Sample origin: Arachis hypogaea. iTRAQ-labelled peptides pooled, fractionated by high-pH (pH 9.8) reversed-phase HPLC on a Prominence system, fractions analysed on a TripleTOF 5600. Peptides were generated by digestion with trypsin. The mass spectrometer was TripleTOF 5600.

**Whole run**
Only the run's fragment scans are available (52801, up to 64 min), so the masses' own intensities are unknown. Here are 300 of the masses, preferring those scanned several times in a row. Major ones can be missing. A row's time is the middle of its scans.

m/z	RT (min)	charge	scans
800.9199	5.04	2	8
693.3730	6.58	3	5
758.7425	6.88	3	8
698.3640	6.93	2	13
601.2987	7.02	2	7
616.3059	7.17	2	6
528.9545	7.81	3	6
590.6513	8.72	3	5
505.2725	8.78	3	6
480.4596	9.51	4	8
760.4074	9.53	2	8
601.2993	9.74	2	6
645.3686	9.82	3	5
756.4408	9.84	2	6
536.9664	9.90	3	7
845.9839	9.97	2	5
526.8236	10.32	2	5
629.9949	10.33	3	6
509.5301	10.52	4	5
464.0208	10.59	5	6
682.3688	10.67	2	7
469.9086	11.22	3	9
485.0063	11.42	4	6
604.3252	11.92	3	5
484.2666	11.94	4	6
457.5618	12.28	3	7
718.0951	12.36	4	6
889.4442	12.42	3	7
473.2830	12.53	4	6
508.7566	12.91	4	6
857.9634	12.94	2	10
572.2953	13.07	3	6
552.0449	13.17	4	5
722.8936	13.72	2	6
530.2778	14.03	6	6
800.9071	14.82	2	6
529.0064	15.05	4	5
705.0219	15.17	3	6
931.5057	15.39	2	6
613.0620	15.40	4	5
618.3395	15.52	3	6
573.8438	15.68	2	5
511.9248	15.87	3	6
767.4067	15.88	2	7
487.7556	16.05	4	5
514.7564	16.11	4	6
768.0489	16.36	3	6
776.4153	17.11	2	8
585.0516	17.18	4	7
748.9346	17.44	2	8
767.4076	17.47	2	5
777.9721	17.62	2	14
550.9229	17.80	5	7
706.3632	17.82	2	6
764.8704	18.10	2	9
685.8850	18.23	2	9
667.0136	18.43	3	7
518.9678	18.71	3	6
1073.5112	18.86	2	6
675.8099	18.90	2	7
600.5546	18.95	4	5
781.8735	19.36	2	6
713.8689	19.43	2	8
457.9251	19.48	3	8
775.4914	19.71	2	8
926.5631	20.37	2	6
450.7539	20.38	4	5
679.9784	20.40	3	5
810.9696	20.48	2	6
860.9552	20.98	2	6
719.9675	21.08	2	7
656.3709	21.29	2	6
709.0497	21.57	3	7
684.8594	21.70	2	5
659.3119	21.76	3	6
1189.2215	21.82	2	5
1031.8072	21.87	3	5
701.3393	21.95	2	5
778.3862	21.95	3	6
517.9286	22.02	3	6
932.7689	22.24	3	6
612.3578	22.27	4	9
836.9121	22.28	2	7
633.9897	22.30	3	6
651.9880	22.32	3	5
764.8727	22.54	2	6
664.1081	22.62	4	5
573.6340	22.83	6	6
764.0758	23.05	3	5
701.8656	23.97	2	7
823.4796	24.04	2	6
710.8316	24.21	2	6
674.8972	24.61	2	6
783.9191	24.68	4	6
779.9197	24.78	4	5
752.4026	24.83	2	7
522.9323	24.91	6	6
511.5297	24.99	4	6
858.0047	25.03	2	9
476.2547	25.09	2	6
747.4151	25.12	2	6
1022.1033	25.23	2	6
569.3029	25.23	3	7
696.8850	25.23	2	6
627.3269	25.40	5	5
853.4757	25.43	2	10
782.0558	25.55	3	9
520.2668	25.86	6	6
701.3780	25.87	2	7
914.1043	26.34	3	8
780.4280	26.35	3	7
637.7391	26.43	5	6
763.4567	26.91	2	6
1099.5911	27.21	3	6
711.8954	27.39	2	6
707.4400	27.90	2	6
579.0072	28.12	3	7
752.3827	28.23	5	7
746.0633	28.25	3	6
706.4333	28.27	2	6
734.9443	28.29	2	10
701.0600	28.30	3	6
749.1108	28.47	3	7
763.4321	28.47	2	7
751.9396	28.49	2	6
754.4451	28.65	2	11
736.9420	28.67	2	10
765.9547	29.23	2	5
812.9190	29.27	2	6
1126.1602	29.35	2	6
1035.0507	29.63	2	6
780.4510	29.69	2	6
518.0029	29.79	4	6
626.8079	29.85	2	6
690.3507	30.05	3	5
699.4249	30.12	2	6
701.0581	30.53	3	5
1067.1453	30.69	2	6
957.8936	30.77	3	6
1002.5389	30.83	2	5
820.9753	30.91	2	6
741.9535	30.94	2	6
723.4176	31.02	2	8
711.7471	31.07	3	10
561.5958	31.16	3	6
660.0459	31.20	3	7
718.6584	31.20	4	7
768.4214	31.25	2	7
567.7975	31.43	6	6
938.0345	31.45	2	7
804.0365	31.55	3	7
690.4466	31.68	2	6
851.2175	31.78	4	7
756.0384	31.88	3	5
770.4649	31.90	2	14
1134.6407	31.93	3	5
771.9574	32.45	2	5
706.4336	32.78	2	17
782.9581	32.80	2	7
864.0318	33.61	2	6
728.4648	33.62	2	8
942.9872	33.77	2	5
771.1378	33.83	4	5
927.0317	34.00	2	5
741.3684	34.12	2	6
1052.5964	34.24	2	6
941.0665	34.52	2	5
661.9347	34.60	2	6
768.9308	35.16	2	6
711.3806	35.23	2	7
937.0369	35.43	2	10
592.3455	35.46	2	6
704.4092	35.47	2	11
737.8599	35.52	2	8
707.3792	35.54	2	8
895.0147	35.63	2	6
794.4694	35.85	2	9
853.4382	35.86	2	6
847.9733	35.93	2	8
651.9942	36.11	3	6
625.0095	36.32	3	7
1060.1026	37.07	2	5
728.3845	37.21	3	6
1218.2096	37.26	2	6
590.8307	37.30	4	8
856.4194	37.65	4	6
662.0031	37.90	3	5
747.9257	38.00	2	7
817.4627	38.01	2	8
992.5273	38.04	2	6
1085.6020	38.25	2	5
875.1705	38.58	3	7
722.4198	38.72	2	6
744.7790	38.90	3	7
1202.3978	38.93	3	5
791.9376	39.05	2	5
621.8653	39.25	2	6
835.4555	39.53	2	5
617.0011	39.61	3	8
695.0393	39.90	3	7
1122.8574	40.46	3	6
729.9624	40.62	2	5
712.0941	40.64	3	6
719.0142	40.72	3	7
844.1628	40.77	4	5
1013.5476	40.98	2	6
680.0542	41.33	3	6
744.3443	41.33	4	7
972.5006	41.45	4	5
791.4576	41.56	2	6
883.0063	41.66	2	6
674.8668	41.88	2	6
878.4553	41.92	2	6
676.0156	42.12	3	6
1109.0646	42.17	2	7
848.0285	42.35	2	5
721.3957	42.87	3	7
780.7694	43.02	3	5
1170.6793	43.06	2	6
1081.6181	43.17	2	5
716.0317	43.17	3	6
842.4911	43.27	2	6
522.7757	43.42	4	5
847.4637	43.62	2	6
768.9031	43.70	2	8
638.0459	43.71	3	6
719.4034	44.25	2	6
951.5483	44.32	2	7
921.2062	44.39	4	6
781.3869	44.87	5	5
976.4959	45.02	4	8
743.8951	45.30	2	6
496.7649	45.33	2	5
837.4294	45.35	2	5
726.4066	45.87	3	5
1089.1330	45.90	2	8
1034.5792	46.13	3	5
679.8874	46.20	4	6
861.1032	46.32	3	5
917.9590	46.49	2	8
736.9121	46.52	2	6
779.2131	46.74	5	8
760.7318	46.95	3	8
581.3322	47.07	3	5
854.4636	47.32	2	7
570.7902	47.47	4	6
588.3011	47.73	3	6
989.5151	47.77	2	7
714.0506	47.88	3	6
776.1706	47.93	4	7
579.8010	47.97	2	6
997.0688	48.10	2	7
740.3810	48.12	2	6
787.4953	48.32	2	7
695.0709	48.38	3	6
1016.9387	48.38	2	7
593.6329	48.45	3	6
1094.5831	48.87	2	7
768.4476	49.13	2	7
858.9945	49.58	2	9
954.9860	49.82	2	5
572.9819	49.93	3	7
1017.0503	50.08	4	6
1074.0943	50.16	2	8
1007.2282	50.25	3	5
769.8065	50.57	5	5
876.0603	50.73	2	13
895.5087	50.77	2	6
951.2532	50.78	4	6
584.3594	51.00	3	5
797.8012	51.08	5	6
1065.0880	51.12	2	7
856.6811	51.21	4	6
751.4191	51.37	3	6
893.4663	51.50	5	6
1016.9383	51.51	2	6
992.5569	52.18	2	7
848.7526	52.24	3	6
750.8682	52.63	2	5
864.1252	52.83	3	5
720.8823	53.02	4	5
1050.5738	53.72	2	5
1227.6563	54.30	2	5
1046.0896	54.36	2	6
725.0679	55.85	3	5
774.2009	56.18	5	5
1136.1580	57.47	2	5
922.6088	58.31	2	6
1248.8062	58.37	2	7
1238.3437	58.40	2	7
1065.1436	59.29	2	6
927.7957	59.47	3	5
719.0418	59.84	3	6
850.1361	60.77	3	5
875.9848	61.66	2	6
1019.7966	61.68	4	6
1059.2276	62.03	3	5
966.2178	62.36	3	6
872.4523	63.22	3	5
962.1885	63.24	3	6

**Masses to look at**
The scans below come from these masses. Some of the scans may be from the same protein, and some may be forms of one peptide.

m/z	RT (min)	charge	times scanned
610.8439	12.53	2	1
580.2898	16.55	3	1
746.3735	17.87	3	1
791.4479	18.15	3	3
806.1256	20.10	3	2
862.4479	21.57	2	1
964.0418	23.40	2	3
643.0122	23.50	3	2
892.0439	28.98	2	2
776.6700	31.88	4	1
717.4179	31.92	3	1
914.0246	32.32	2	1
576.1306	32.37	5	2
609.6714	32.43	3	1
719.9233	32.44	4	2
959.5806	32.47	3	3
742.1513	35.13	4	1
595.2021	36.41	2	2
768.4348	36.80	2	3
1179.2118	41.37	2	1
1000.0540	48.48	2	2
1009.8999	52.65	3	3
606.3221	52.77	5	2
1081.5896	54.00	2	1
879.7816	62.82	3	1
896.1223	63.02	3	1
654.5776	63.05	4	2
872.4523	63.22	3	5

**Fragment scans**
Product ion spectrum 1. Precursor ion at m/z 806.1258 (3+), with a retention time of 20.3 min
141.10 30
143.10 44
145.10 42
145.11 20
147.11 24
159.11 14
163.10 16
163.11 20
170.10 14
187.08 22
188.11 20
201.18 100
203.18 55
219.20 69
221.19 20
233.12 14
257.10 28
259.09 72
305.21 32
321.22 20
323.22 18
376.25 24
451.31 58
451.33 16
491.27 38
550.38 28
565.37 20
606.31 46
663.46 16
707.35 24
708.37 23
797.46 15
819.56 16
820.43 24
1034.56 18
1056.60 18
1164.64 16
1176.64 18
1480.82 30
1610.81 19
Peptide: (+304.21)-AN(+0.98)DTIK(+304.21)LDLEENK(+304.21), probability 99%
From: 40S ribosomal protein S4 (Ahy_A07g031815, A0A444YDJ9)
Peak labels: tag ion (305.21), b_1 (376.25), y_1 (451.31), b_2 (491.27), y_2 (565.37), b_3 (606.31), b_4 (707.35), b_9++ (797.46), b_5 (820.43), y_7 (1164.64)

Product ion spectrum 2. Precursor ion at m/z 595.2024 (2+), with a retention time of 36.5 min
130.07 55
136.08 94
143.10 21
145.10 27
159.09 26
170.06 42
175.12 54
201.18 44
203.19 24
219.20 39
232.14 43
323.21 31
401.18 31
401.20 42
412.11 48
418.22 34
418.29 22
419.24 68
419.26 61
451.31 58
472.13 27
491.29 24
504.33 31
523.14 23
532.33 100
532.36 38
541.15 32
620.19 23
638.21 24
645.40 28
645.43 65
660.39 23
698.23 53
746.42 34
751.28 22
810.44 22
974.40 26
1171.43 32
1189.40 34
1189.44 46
Peptide: unidentified

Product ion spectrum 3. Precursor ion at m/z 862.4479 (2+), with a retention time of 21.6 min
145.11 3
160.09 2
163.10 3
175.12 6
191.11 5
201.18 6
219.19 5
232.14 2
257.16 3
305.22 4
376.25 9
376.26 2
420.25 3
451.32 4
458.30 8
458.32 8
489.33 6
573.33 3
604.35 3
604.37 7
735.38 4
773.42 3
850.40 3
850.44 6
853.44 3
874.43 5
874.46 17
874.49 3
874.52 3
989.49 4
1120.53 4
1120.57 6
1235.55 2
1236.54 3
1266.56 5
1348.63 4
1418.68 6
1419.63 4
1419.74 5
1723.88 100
Peptide: (+304.21)-ALDMN(+0.98)TAEDAIVR, probability 99%
From: Thiamine thiazole synthase, chloroplastic (THI1, A0A445D891)
Peak labels: y_1 (175.12), y_2-NH3 (257.16), b_1 (376.25), y_4 (458.30), b_2 (489.33), y_5 (573.33), b_3 (604.37), y_7 (773.42), b_5 (850.44), prec-H2O++ (853.44), y_8 (874.46), y_9 (989.49), y_10 (1120.53), y_11 (1235.55), b_9 (1266.56), y_12 (1348.63), prec (1723.88)

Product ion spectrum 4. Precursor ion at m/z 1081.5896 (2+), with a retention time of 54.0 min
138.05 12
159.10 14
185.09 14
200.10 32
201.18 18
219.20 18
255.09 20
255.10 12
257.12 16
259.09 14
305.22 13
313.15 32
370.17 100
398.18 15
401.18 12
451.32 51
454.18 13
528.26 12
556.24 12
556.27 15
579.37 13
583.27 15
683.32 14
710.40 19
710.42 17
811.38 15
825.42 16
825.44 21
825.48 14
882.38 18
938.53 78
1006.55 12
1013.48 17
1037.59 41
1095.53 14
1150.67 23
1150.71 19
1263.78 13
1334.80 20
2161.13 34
Peptide: (+42.01)-AAQGWNGTALLVLDMQK(+304.21), probability 99%
From: Putative inactive nicotinamidase (DS421_19g639230, A0A6B9V3G9)
Peak labels: b_2 (185.09), int. AQ (200.10), int. AQG (257.12), b_3 (313.15), b_4 (370.17), y_1 (451.32), y_2 (579.37), y_3 (710.42), y_4 (825.44), b_9-NH3 (882.38), y_5 (938.53), y_6 (1037.59), y_7 (1150.67), y_8 (1263.78), y_9 (1334.80)

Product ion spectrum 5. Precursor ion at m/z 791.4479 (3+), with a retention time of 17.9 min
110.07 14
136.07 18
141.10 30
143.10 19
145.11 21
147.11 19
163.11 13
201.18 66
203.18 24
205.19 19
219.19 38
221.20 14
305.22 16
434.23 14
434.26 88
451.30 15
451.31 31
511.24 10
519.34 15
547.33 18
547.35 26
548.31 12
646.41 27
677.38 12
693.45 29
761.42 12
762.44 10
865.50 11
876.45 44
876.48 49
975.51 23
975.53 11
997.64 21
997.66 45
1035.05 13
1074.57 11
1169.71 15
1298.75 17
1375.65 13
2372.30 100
Peptide: (+304.21)-ELVDDVVEGN(+0.98)GGK(+304.21)K(+304.21), probability 98%
From: Uncharacterized protein (Ahy_A04g017068, A0A445D9V5)
Peak labels: b_1 (434.26), y_1 (451.31), a_2 (519.34), b_2 (547.35), b_3 (646.41), b_5 (876.48), b_6 (975.53), y_4 (997.66), y_6 (1169.71), y_7 (1298.75)

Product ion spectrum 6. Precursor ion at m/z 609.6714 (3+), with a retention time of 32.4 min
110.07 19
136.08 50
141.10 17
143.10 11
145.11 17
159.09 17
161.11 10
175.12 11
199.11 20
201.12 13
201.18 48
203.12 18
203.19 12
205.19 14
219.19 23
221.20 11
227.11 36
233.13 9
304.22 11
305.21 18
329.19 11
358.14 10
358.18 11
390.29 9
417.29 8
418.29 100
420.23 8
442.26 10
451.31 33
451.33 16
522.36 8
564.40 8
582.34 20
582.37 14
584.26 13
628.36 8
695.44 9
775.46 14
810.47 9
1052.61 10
Peptide: (+304.21)-LPPYPEMIMK(+304.21), probability 98%
From: H15 domain-containing protein (Ahy_B03g062982, A0A444ZW37)
Peak labels: Imm-Y (136.08), tag ion (305.21), int. PPY (358.18), b_1 (418.29), y_1 (451.31), int. PPYPE (584.26), y_3 (695.44), b_4 (775.46)

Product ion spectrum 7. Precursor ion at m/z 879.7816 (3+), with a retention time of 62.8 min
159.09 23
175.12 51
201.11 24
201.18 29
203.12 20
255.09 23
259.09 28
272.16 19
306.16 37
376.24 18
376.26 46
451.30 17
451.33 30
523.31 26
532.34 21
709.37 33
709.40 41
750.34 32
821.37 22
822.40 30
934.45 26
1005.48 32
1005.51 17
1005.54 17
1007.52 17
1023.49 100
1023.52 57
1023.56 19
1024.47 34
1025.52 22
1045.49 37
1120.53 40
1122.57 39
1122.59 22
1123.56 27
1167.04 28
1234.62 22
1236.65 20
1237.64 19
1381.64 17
Peptide: (+304.21)-AFADAGADVLFIDALASVEEMR with a sodium ion in place of a proton (+21.982 Da); the site is not settled, probability 90%
From: Uncharacterized protein (Ahy_A04g017068, A0A445D9V5)
Peak labels: y_1 (175.12), y_2 (306.16), b_1 (376.26), b_2 (523.31), b_4 (709.37), y_6 (750.34), y_7 (821.37), y_8 (934.45), y_9 (1005.51), b_8 (1045.49), y_10 (1120.53)

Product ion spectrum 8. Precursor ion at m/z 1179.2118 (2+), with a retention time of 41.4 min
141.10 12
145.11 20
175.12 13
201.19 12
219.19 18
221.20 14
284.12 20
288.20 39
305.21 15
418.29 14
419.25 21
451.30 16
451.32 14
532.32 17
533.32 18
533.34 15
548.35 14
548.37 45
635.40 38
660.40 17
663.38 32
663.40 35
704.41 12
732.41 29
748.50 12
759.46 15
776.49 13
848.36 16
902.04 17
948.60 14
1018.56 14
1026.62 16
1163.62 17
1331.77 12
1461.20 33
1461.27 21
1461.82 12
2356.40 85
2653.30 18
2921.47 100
Peptide: (+304.21)-LDAQPELFIHIIPDK(+304.21), probability 85%
From: Histidine kinase/HSP90-like ATPase domain-containing protein (Ahy_B01g052015, A0A445AND8)
Peak labels: y_1 (451.32), b_2 (533.32), y_3 (663.40), b_4 (732.41), y_4-NH3 (759.46), y_4 (776.49), y_6 (1026.62), b_9 (1331.77)

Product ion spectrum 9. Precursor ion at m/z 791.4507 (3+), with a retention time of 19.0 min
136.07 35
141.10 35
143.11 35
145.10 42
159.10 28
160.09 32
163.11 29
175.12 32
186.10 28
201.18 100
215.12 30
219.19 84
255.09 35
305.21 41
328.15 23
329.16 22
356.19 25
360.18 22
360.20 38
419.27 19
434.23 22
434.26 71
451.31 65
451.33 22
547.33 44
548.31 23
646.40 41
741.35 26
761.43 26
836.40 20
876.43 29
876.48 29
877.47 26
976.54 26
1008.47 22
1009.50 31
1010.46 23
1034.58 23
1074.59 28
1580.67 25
Peptide: (+304.21)-ELVDDVVEGNGGK(+304.21)K(+304.21) selected as M+1, probability 45% / (+304.21)-ELVDDVVEGN(+0.98)GGK(+304.21)K(+304.21), probability 35%
The 1 Da shift has two readings: isotope or deamidation.
From: Uncharacterized protein (Ahy_A04g017068, A0A445D9V5), if the peptide is right
Peak labels, assuming the first: tag ion (305.21), b_1 (434.26), y_1 (451.31), b_2 (547.33), b_3 (646.40), b_4 (761.43), b_7 (1074.59)

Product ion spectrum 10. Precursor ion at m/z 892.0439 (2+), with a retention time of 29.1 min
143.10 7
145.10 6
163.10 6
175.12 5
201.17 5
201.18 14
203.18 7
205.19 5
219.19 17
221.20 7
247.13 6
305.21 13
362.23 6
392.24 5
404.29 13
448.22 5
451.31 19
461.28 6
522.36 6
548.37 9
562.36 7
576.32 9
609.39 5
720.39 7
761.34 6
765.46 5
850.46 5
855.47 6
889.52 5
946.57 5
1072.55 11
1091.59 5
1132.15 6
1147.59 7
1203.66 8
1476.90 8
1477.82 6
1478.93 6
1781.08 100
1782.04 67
Peptide: (+304.21)-SVAIETLVGGTK(+304.21), probability 90%
From: Arginine biosynthesis bifunctional protein ArgJ, chloroplastic (Ahy_B02g059035, A0A445AFY6)
Peak labels: tag ion (305.21), b_1 (392.24), y_1 (451.31), y_3 (609.39), y_5 (765.46)

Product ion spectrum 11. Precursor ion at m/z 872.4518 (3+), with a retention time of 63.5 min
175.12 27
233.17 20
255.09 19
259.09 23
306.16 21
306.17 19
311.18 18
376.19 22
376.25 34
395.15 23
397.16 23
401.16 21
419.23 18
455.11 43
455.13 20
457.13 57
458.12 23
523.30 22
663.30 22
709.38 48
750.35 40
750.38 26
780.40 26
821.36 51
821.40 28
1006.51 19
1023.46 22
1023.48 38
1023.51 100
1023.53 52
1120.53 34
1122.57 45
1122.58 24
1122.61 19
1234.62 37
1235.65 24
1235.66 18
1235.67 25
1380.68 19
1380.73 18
Relative to scan 7, the neutral mass is about 21.99 Da lighter. Shared peaks include that scan's b_1, b_4, y_1, y_2, y_6 and y_10. Moved by the same mass: scan 7's b_8 to 1023.51.
Peptide: (+304.21)-AFADAGADVLFIDALASVEEMR, probability 99%
From: Uncharacterized protein (Ahy_A04g017068, A0A445D9V5)
Peak labels: y_1 (175.12), y_2 (306.16), int. FID (376.19), b_1 (376.25), y_5 (663.30), b_4 (709.38), y_6 (750.35), b_5 (780.40), y_7 (821.40), b_8 (1023.51), y_10 (1120.53), b_9 (1122.58), b_10 (1235.66), y_12 (1380.68)

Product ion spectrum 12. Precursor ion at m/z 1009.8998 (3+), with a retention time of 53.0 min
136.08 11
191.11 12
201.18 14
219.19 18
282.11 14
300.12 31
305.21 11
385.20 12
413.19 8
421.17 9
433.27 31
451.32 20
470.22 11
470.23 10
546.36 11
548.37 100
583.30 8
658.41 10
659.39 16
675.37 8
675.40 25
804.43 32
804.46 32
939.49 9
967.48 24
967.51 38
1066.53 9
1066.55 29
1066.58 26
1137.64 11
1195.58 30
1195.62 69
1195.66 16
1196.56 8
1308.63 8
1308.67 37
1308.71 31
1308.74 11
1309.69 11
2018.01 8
Peptide: (+304.21)-QLEEYVEIPSDIGITFNVQPK(+304.21), probability 99%
From: 2,3-bisphosphoglycerate-independent phosphoglycerate mutase (Ahy_A04g018609, A0A445DE35)
Peak labels: Imm-Y (136.08), int. PSD-H2O (282.11), int. PSD (300.12), tag ion (305.21), b_1 (433.27), y_1 (451.32), b_2 (546.36), y_2 (548.37), b_3 (675.40), b_4 (804.43), b_5 (967.51), b_6 (1066.58), y_7 (1137.64), b_7 (1195.62), b_8 (1308.71)

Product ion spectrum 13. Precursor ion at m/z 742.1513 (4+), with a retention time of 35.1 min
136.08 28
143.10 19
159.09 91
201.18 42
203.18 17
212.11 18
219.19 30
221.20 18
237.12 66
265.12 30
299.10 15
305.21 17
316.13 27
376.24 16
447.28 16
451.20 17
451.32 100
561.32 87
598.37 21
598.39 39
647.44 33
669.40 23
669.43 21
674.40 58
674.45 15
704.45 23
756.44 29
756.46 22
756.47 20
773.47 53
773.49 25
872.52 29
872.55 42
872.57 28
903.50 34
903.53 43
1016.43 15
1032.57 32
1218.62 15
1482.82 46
Peptide: (+304.21)-AANLVVPNLGMEATSDVTSSGPVK(+304.21), probability 90%
From: Pru domain-containing protein (Ahy_B03g064552, A0A444ZZT1)
Peak labels: tag ion (305.21), b_1 (376.24), b_2 (447.28), y_1 (451.32), b_3 (561.32), y_3 (647.44), b_4 (674.40), y_4 (704.45), b_5-NH3 (756.46), b_5 (773.49), b_6 (872.55)

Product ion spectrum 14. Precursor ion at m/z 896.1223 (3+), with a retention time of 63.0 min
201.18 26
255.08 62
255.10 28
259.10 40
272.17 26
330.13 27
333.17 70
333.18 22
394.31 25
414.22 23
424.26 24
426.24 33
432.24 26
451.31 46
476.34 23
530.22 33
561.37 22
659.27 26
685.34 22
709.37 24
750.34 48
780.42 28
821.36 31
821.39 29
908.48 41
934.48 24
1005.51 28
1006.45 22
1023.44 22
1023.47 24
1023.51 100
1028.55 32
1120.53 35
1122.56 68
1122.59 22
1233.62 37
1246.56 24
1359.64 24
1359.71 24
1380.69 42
Compared with scan 11, this peptide measures about 71.01 Da heavier. Shared peaks include that scan's b_4, b_5, b_8 and b_9.
Peptide: (+304.21)-AFADAGADVLFIDALASVEEMRA, probability 80%
From: Uncharacterized protein (Ahy_A04g017068, A0A445D9V5), if the peptide is right
Peak labels: b_4 (709.37), b_5 (780.42), y_7 (821.39), b_7 (908.48), y_9 (1005.51), b_8 (1023.51), b_9 (1122.56)

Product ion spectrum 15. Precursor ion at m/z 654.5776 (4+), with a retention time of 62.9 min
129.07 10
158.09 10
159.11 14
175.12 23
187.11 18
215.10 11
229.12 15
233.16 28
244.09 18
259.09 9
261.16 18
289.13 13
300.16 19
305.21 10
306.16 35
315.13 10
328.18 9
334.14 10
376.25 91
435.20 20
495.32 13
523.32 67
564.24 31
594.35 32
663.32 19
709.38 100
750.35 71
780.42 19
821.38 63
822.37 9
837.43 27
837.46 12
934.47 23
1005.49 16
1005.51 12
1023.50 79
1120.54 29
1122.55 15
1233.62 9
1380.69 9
Same neutral mass as scan 11, at another charge. Shared peaks include scan 11's b_8, y_1, y_2, y_5, y_6, y_7, y_10 and y_12.
Peptide: (+304.21)-AFADAGADVLFIDALASVEEMR, probability 99%
From: Uncharacterized protein (Ahy_A04g017068, A0A445D9V5)
Peak labels: int. AG (129.07), y_1-NH3 (158.09), int. SV-CO (159.11), y_1 (175.12), int. SV (187.11), int. DV (215.10), int. ID (229.12), int. LF-CO (233.16), int. DAG (244.09), int. EE (259.09), int. LF (261.16), y_2-NH3 (289.13), int. IDA (300.16), tag ion (305.21), y_2 (306.16), int. ADAG (315.13), int. DVL (328.18), b_1 (376.25), y_3 (435.20), a_2 (495.32), b_2 (523.32), y_4 (564.24), b_3 (594.35), y_5 (663.32), b_4 (709.38), y_6 (750.35), b_5 (780.42), y_7 (821.38), b_6 (837.43), y_8 (934.47), b_8-H2O (1005.49), y_9 (1005.51), b_8 (1023.50), y_10 (1120.54), b_9 (1122.55), y_11 (1233.62), y_12 (1380.69)

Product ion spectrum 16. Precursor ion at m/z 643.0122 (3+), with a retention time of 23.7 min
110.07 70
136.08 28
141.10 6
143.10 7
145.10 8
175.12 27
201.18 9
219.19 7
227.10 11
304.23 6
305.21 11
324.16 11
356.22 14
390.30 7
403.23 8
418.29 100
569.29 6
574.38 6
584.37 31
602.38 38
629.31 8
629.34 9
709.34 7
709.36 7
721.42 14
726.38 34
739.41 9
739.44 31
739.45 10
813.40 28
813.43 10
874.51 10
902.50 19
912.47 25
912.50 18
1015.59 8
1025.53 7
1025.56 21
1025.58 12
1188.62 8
Peptide: (+304.21)-LPSHYLVSPPEIDR, probability 99%
From: 2,3-bisphosphoglycerate-independent phosphoglycerate mutase (Ahy_A04g018609, A0A445DE35)
Peak labels: Imm-H (110.07), Imm-Y (136.08), y_1 (175.12), int. PE (227.10), int. PPE (324.16), a_1 (390.30), y_3 (403.23), b_1 (418.29), a_3 (574.38), b_3-H2O (584.37), b_3 (602.38), y_5 (629.34), y_6-NH3 (709.36), b_4-H2O (721.42), y_6 (726.38), b_4 (739.44), y_7 (813.40), a_5 (874.51), b_5 (902.50), y_8 (912.47), b_6 (1015.59), y_9 (1025.56), y_10 (1188.62)

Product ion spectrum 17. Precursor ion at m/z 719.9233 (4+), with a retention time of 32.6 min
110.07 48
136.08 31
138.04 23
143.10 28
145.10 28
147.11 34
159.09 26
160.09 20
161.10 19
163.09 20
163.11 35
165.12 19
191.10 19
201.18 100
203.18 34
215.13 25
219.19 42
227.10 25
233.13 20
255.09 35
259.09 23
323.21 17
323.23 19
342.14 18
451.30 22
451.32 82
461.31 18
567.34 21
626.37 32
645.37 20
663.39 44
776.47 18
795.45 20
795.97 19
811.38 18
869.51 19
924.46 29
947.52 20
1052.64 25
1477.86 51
Against scan 8, this peptide measures about 519.26 Da heavier. Recurring here: scan 8's y_1, y_3 and y_4.
Peptide: (+304.21)-SK(+304.21)LDAQPELFIHIIPDK(+304.21), probability 99%
From: Histidine kinase/HSP90-like ATPase domain-containing protein (Ahy_B01g052015, A0A445AND8)
Peak labels: Imm-H (110.07), y_1 (451.32), b_6++ (626.37), y_3-H2O (645.37), y_3 (663.39), y_4 (776.47), b_9++ (795.97), b_10++ (869.51), b_4 (1052.64), b_8 (1477.86)

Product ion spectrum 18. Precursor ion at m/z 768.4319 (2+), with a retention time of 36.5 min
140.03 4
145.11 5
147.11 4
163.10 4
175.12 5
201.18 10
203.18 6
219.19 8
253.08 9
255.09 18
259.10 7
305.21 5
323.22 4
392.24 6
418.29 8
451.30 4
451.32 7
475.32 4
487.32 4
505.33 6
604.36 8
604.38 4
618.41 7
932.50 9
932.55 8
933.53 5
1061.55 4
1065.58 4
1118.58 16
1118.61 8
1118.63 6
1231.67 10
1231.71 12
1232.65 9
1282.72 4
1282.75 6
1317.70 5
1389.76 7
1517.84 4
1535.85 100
Peptide: (+304.21)-LGEPITLFGER, probability 90%
From: Pre-mRNA processing factor 4 (PRP4)-like domain-containing protein (Ahy_A06g026835, A0A445CLW3)
Peak labels: y_1 (175.12), tag ion (305.21), b_1 (418.29), b_2 (475.32), b_3 (604.36), y_8 (932.50), y_9 (1061.55), y_10 (1118.58), prec (1535.85)

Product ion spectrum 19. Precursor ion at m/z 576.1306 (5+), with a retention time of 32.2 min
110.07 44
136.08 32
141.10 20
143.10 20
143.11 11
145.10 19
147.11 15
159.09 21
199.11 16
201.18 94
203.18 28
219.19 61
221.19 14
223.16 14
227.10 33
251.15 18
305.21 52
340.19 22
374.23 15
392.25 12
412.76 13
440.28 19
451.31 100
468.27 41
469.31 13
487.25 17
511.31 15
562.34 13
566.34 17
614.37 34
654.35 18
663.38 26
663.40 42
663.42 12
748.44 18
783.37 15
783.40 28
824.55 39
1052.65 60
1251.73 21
The same neutral mass as scan 17, in a different charge state and at about the same time. The peaks in common include scan 17's b_4, y_1 and y_3.
Peptide: (+304.21)-SK(+304.21)LDAQPELFIHIIPDK(+304.21), probability 99%
From: Histidine kinase/HSP90-like ATPase domain-containing protein (Ahy_B01g052015, A0A445AND8)
Peak labels: Imm-H (110.07), tag ion (305.21), y_1 (451.31), b_3++ (469.31), int. PELF (487.25), b_5++ (562.34), y_2 (566.34), b_12+++ (663.38), y_3 (663.40), b_2 (824.55), b_4 (1052.65), b_6 (1251.73)

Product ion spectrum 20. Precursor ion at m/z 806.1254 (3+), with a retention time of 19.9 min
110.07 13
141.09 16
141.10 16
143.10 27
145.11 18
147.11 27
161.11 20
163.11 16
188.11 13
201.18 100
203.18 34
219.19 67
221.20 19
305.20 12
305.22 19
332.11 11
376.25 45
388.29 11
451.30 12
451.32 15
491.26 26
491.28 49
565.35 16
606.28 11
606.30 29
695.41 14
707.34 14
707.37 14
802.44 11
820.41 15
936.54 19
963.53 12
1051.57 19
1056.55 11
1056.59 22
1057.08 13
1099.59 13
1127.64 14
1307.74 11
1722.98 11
The same precursor as scan 1 and at about the same time. Recurring here: scan 1's b_1, b_2, b_3, b_4 and y_1.
Peptide: (+304.21)-AN(+0.98)DTIK(+304.21)LDLEENK(+304.21), probability 99%
From: 40S ribosomal protein S4 (Ahy_A07g031815, A0A444YDJ9)
Peak labels: tag ion (305.22), int. N(+0.98)DT (332.11), b_1 (376.25), y_1 (451.32), b_2 (491.28), b_3 (606.30), b_4 (707.34), y_5 (936.54), y_6 (1051.57), b_10 (1722.98)

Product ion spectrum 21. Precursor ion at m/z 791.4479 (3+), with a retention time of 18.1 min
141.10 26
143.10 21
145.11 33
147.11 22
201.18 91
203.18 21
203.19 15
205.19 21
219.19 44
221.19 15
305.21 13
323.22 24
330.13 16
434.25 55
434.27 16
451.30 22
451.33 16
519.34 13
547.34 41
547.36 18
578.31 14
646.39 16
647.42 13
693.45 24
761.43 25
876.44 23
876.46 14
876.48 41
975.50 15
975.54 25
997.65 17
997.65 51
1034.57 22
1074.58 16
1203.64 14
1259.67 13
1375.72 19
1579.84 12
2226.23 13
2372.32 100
The same precursor as scan 5 and at about the same time. Shared peaks include that scan's b_1, b_2, b_5, b_6 and y_4.
Peptide: (+304.21)-ELVDDVVEGN(+0.98)GGK(+304.21)K(+304.21), probability 85% / (+304.21)-ELVDDVVEGNGGK(+304.21)K(+304.21) selected as M+1, probability 10%
The 1 Da shift has two readings: isotope or deamidation.
From: Uncharacterized protein (Ahy_A04g017068, A0A445D9V5)
Peak labels, assuming the first: tag ion (305.21), b_1 (434.25), a_2 (519.34), b_2 (547.34), b_4 (761.43), b_5 (876.46), b_6 (975.54), y_4 (997.65), b_8 (1203.64)

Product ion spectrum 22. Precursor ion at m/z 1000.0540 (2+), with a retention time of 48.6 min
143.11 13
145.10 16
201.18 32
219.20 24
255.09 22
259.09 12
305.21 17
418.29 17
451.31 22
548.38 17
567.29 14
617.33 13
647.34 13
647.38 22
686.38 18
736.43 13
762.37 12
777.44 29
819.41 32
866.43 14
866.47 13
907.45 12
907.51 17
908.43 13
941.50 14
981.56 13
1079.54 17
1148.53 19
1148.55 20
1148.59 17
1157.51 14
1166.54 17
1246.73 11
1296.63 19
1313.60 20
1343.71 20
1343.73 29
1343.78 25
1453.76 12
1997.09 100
Peptide: not identified

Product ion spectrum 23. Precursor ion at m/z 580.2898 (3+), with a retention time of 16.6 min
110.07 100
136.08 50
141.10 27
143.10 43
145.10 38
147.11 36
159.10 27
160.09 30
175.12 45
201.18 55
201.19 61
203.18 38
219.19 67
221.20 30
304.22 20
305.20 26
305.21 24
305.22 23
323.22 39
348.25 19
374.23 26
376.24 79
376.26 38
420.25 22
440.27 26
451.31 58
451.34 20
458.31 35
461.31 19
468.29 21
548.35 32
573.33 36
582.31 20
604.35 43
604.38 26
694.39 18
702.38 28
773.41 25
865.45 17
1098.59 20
Compared with scan 3, this peptide measures about 14.97 Da heavier. Recurring here: that scan's b_1, b_3, y_1, y_4, y_5 and y_7.
Peptide: (+304.21)-ALDM(+15.99)NTAEDAIVR, probability 99%
From: Thiamine thiazole synthase, chloroplastic (THI1, A0A445D891)
Peak labels: y_1 (175.12), tag ion (305.21), a_1 (348.25), b_1 (376.24), y_4 (458.31), y_5 (573.33), b_3 (604.35), y_6 (702.38), y_7 (773.41), b_5 (865.45)

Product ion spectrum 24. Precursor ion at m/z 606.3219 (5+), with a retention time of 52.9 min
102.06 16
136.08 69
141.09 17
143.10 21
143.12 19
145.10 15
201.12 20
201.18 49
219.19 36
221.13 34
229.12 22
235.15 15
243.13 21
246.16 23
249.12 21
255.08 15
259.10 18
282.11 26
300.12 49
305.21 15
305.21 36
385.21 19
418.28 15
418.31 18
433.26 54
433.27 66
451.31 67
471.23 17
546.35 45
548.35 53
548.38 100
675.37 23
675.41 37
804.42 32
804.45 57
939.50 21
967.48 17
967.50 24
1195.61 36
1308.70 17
The same neutral mass as scan 12, in a different charge state and at about the same time. The peaks in common include scan 12's b_1, b_2, b_3, b_5, b_7, b_8, y_1 and y_2.
Peptide: (+304.21)-QLEEYVEIPSDIGITFNVQPK(+304.21), probability 90%
From: 2,3-bisphosphoglycerate-independent phosphoglycerate mutase (Ahy_A04g018609, A0A445DE35)
Peak labels: Imm-E (102.06), Imm-Y (136.08), int. VE-CO (201.12), int. TF-CO (221.13), int. VE (229.12), int. LE (243.13), int. TF (249.12), int. PSD-H2O (282.11), int. PSD (300.12), tag ion (305.21), b_1 (433.27), y_1 (451.31), b_2 (546.35), y_2 (548.38), b_3 (675.41), b_4 (804.45), b_5 (967.50), b_7 (1195.61), b_8 (1308.70)

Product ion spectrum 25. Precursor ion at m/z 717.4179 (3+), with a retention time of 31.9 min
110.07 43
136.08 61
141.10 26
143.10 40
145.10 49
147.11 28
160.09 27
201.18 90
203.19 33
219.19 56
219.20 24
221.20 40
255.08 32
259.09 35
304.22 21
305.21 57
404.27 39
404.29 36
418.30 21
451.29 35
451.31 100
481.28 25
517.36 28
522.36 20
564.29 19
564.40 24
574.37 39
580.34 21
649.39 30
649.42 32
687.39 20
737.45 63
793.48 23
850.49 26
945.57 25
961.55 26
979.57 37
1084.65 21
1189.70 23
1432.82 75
Peptide: (+304.21)-VIGYIEPLPAGSPTK(+304.21), probability 98%
From: Elongation factor G, mitochondrial (Ahy_B06g085178, A0A444YTR5)
Peak labels: Imm-Y (136.08), y_1 (451.31), y_7++ (481.28), b_2 (517.36), y_3 (649.42), b_4 (737.45), y_5 (793.48), y_7 (961.55), b_6 (979.57), b_8 (1189.70)

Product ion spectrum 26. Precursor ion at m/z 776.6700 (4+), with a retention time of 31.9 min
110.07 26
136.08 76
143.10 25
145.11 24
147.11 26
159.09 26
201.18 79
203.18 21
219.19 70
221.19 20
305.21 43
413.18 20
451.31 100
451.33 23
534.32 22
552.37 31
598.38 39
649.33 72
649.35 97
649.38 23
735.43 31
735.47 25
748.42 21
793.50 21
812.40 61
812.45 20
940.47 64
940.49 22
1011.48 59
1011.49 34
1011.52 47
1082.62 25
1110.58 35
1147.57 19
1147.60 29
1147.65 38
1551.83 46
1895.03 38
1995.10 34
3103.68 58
Peptide: (+304.21)-TQDYQAVVWEK(+304.21)PWEHFK(+304.21), probability 99%
From: Cystatin domain-containing protein (Ahy_A04g021117, A0A445DJF9)
Peak labels: Imm-H (110.07), Imm-Y (136.08), Imm-W (159.09), int. PWE (413.18), y_1 (451.31), b_2 (534.32), y_2 (598.38), b_3 (649.35), y_3 (735.43), int. WEK(+304.21) (748.42), b_4 (812.40), b_5 (940.47), b_6 (1011.49), y_12++ (1082.62), b_7 (1110.58), y_6 (1147.60), y_9 (1895.03)

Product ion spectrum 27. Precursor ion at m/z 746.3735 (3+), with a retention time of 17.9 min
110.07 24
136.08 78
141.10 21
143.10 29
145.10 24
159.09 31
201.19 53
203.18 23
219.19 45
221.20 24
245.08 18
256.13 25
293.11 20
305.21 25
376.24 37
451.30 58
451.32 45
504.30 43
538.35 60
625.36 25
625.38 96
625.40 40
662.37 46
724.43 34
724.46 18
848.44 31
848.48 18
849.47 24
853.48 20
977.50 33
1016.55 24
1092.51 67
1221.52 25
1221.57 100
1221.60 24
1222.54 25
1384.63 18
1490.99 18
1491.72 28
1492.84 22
Peptide: (+304.21)-AQTGWEDEYEVSSK(+304.21), probability 99%
From: PHD-type domain-containing protein (Ahy_B08g090236, A0A444XZR9)
Peak labels: Imm-Y (136.08), Imm-W (159.09), int. EY (293.11), b_1 (376.24), y_1 (451.32), b_2 (504.30), y_2 (538.35), y_3 (625.38), b_4 (662.37), y_4 (724.46), b_5 (848.44), y_5 (853.48), b_6 (977.50), y_6 (1016.55), b_7 (1092.51), b_8 (1221.57), b_9 (1384.63)

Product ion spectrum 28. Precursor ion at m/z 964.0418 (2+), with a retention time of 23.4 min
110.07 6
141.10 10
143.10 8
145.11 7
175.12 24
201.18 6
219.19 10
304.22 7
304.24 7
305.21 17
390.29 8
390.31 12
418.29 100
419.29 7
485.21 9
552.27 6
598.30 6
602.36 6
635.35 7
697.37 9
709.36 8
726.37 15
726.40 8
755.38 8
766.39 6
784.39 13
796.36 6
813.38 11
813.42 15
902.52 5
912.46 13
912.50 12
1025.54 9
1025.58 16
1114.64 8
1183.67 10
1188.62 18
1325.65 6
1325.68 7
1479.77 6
The same neutral mass as scan 16, in a different charge state and at about the same time. Shared peaks include that scan's b_1, b_5, y_1, y_6, y_7 and y_10.
Peptide: (+304.21)-LPSHYLVSPPEIDR, probability 99%
From: 2,3-bisphosphoglycerate-independent phosphoglycerate mutase (Ahy_A04g018609, A0A445DE35)
Peak labels: y_1 (175.12), tag ion (305.21), a_1 (390.31), b_1 (418.29), int. PSHY (485.21), int. PSHYL (598.30), y_6-NH3 (709.36), y_6 (726.37), y_13++ (755.38), y_7 (813.42), b_5 (902.52), b_7 (1114.64), b_8-H2O (1183.67), y_10 (1188.62), y_11 (1325.68)

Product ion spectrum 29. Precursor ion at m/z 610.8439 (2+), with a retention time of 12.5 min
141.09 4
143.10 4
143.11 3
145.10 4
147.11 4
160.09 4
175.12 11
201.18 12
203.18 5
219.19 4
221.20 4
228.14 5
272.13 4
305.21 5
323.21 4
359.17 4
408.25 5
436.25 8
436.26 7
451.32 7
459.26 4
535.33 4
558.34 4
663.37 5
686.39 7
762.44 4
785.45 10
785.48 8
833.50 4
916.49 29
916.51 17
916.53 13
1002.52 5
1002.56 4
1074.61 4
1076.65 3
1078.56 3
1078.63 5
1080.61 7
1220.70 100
Peptide: (+304.21)-MVQVAVNR, probability 99%
From: Arginine biosynthesis bifunctional protein ArgJ, chloroplastic (Ahy_B02g059035, A0A445AFY6)
Peak labels: y_1 (175.12), y_2-NH3 (272.13), tag ion (305.21), a_1 (408.25), b_1 (436.25), y_4 (459.26), b_2 (535.33), y_5 (558.34), b_3 (663.37), y_6 (686.39), b_4 (762.44), y_7 (785.45), prec (1220.70)

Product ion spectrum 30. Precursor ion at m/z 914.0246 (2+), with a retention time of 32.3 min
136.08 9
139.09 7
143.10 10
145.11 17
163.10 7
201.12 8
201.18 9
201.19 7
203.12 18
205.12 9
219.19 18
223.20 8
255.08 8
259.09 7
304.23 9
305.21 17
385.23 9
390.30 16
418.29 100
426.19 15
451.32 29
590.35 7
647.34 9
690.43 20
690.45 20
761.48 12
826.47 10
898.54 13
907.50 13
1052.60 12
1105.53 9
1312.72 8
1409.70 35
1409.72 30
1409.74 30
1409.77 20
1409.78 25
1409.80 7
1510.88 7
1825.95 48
Peptide: (+304.21)-LPPYPEMIMK(+304.21), probability 98%
From: H15 domain-containing protein (Ahy_B03g062982, A0A444ZW37)
Peak labels: Imm-Y (136.08), tag ion (305.21), a_1 (390.30), b_1 (418.29), y_1 (451.32), y_4 (826.47), y_6 (1052.60), y_8 (1312.72), y_9 (1409.74)

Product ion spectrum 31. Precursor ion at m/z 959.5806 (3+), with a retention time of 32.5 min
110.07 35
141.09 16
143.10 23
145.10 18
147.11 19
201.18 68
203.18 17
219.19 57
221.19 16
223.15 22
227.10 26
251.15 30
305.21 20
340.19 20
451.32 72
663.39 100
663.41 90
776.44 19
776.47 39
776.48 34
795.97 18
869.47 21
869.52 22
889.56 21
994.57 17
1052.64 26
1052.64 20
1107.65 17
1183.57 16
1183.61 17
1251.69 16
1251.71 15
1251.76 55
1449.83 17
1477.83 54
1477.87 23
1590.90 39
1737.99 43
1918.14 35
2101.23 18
The same neutral mass as scan 17, in a different charge state and at about the same time. Recurring here: that scan's b_4, b_8, b_9++, b_10++, y_1 and y_4.
Peptide: (+304.21)-SK(+304.21)LDAQPELFIHIIPDK(+304.21), probability 99%
From: Histidine kinase/HSP90-like ATPase domain-containing protein (Ahy_B01g052015, A0A445AND8)
Peak labels: Imm-H (110.07), int. IH-CO (223.15), int. PE (227.10), int. IH (251.15), y_1 (451.32), y_3 (663.41), y_4 (776.48), b_9++ (795.97), b_10++ (869.52), y_5 (889.56), b_12++ (994.57), b_4 (1052.64), b_14++ (1107.65), b_6 (1251.76), b_8 (1477.83), b_9 (1590.90), b_10 (1737.99), b_13 (2101.23)

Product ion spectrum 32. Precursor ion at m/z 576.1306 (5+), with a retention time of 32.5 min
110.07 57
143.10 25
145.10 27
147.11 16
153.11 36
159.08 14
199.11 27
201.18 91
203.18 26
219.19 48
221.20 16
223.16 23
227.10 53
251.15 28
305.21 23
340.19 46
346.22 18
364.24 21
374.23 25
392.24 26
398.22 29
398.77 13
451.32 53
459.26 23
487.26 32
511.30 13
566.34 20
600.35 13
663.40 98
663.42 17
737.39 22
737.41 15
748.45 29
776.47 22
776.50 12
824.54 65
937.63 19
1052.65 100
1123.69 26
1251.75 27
Same precursor as scan 19 and at about the same time. Shared peaks include scan 19's b_2, b_4, b_6, y_1, y_2 and y_3.
Peptide: (+304.21)-SK(+304.21)LDAQPELFIHIIPDK(+304.21), probability 99%
From: Histidine kinase/HSP90-like ATPase domain-containing protein (Ahy_B01g052015, A0A445AND8)
Peak labels: Imm-H (110.07), tag ion (305.21), int. IHI (364.24), b_1 (392.24), int. FIH (398.22), y_1 (451.32), int. PELF (487.26), int. LFIH (511.30), y_2 (566.34), y_3 (663.40), y_4 (776.47), b_2 (824.54), b_3 (937.63), b_4 (1052.65), b_5 (1123.69), b_6 (1251.75)

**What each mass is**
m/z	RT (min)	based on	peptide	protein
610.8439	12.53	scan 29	(+304.21)-MVQVAVNR	Arginine biosynthesis bifunctional protein ArgJ, chloroplastic (A0A445AFY6)
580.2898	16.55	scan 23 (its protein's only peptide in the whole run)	(+304.21)-ALDM(+15.99)NTAEDAIVR	THI1 (rests on one peptide)
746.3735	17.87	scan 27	(+304.21)-AQTGWEDEYEVSSK(+304.21)	PHD-type domain-containing protein (A0A444XZR9)
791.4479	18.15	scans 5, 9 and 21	(+304.21)-ELVDDVVEGN(+0.98)GGK(+304.21)K(+304.21)	Uncharacterized protein (A0A445D9V5)
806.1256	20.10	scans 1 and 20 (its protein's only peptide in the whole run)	(+304.21)-AN(+0.98)DTIK(+304.21)LDLEENK(+304.21)	40S ribosomal protein S4 (A0A444YDJ9) (rests on one peptide)
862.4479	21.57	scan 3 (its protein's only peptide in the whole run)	(+304.21)-ALDMN(+0.98)TAEDAIVR	THI1 (rests on one peptide)
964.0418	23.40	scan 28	(+304.21)-LPSHYLVSPPEIDR	2,3-bisphosphoglycerate-independent phosphoglycerate mutase (A0A445DE35)
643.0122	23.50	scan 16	(+304.21)-LPSHYLVSPPEIDR	2,3-bisphosphoglycerate-independent phosphoglycerate mutase (A0A445DE35)
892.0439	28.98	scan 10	(+304.21)-SVAIETLVGGTK(+304.21)	Arginine biosynthesis bifunctional protein ArgJ, chloroplastic (A0A445AFY6)
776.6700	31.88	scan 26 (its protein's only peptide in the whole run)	(+304.21)-TQDYQAVVWEK(+304.21)PWEHFK(+304.21)	Cystatin domain-containing protein (A0A445DJF9) (rests on one peptide)
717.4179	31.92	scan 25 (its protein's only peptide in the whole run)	(+304.21)-VIGYIEPLPAGSPTK(+304.21)	Elongation factor G, mitochondrial (A0A444YTR5) (rests on one peptide)
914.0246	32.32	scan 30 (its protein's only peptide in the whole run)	(+304.21)-LPPYPEMIMK(+304.21)	H15 domain-containing protein (A0A444ZW37) (rests on one peptide)
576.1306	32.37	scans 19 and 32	(+304.21)-SK(+304.21)LDAQPELFIHIIPDK(+304.21)	Histidine kinase/HSP90-like ATPase domain-containing protein (A0A445AND8)
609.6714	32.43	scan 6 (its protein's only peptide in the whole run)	(+304.21)-LPPYPEMIMK(+304.21)	H15 domain-containing protein (A0A444ZW37) (rests on one peptide)
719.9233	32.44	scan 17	(+304.21)-SK(+304.21)LDAQPELFIHIIPDK(+304.21)	Histidine kinase/HSP90-like ATPase domain-containing protein (A0A445AND8)
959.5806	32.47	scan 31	(+304.21)-SK(+304.21)LDAQPELFIHIIPDK(+304.21)	Histidine kinase/HSP90-like ATPase domain-containing protein (A0A445AND8)
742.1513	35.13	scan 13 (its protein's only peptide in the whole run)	(+304.21)-AANLVVPNLGMEATSDVTSSGPVK(+304.21)	Pru domain-containing protein (A0A444ZZT1) (rests on one peptide)
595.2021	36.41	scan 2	unassigned	-
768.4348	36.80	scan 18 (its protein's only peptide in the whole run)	(+304.21)-LGEPITLFGER	Pre-mRNA processing factor 4 (PRP4)-like domain-containing protein (A0A445CLW3) (rests on one peptide)
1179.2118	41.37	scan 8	(+304.21)-LDAQPELFIHIIPDK(+304.21)	Histidine kinase/HSP90-like ATPase domain-containing protein (A0A445AND8)
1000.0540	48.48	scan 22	unassigned	-
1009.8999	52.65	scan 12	(+304.21)-QLEEYVEIPSDIGITFNVQPK(+304.21)	2,3-bisphosphoglycerate-independent phosphoglycerate mutase (A0A445DE35)
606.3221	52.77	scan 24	(+304.21)-QLEEYVEIPSDIGITFNVQPK(+304.21)	2,3-bisphosphoglycerate-independent phosphoglycerate mutase (A0A445DE35)
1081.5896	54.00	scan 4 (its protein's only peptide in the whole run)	(+42.01)-AAQGWNGTALLVLDMQK(+304.21)	Putative inactive nicotinamidase (A0A6B9V3G9) (rests on one peptide)
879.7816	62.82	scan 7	(+304.21)-AFADAGADVLFIDALASVEEMR with a sodium ion in place of a proton (+21.982 Da) (unlocalised)	Uncharacterized protein (A0A445D9V5)
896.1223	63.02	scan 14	(+304.21)-AFADAGADVLFIDALASVEEMRA (uncertain)	Uncharacterized protein (A0A445D9V5), if the peptide is right
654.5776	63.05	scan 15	(+304.21)-AFADAGADVLFIDALASVEEMR	Uncharacterized protein (A0A445D9V5)
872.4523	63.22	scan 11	(+304.21)-AFADAGADVLFIDALASVEEMR	Uncharacterized protein (A0A445D9V5)

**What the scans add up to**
- Scans 5, 7, 11, 15 and 21: 2 peptides of Uncharacterized protein (Ahy_A04g017068, A0A445D9V5). These scans cover residues 258-279 and 411-424 of its 446 residues. Scans 9 and 14 may belong here too.
- Scans 8, 17, 19, 31 and 32: 2 peptides of Histidine kinase/HSP90-like ATPase domain-containing protein (Ahy_B01g052015, A0A445AND8). These scans cover residues 55-71 of its 699 residues.
- Scans 10 and 29: 2 peptides of Arginine biosynthesis bifunctional protein ArgJ, chloroplastic (Ahy_B02g059035, A0A445AFY6). These scans cover residues 222-233 and 271-278 of its 471 residues.
- Scans 12, 16, 24 and 28: 2 peptides of 2,3-bisphosphoglycerate-independent phosphoglycerate mutase (Ahy_A04g018609, A0A445DE35). These scans cover residues 328-341 and 381-401 of its 560 residues.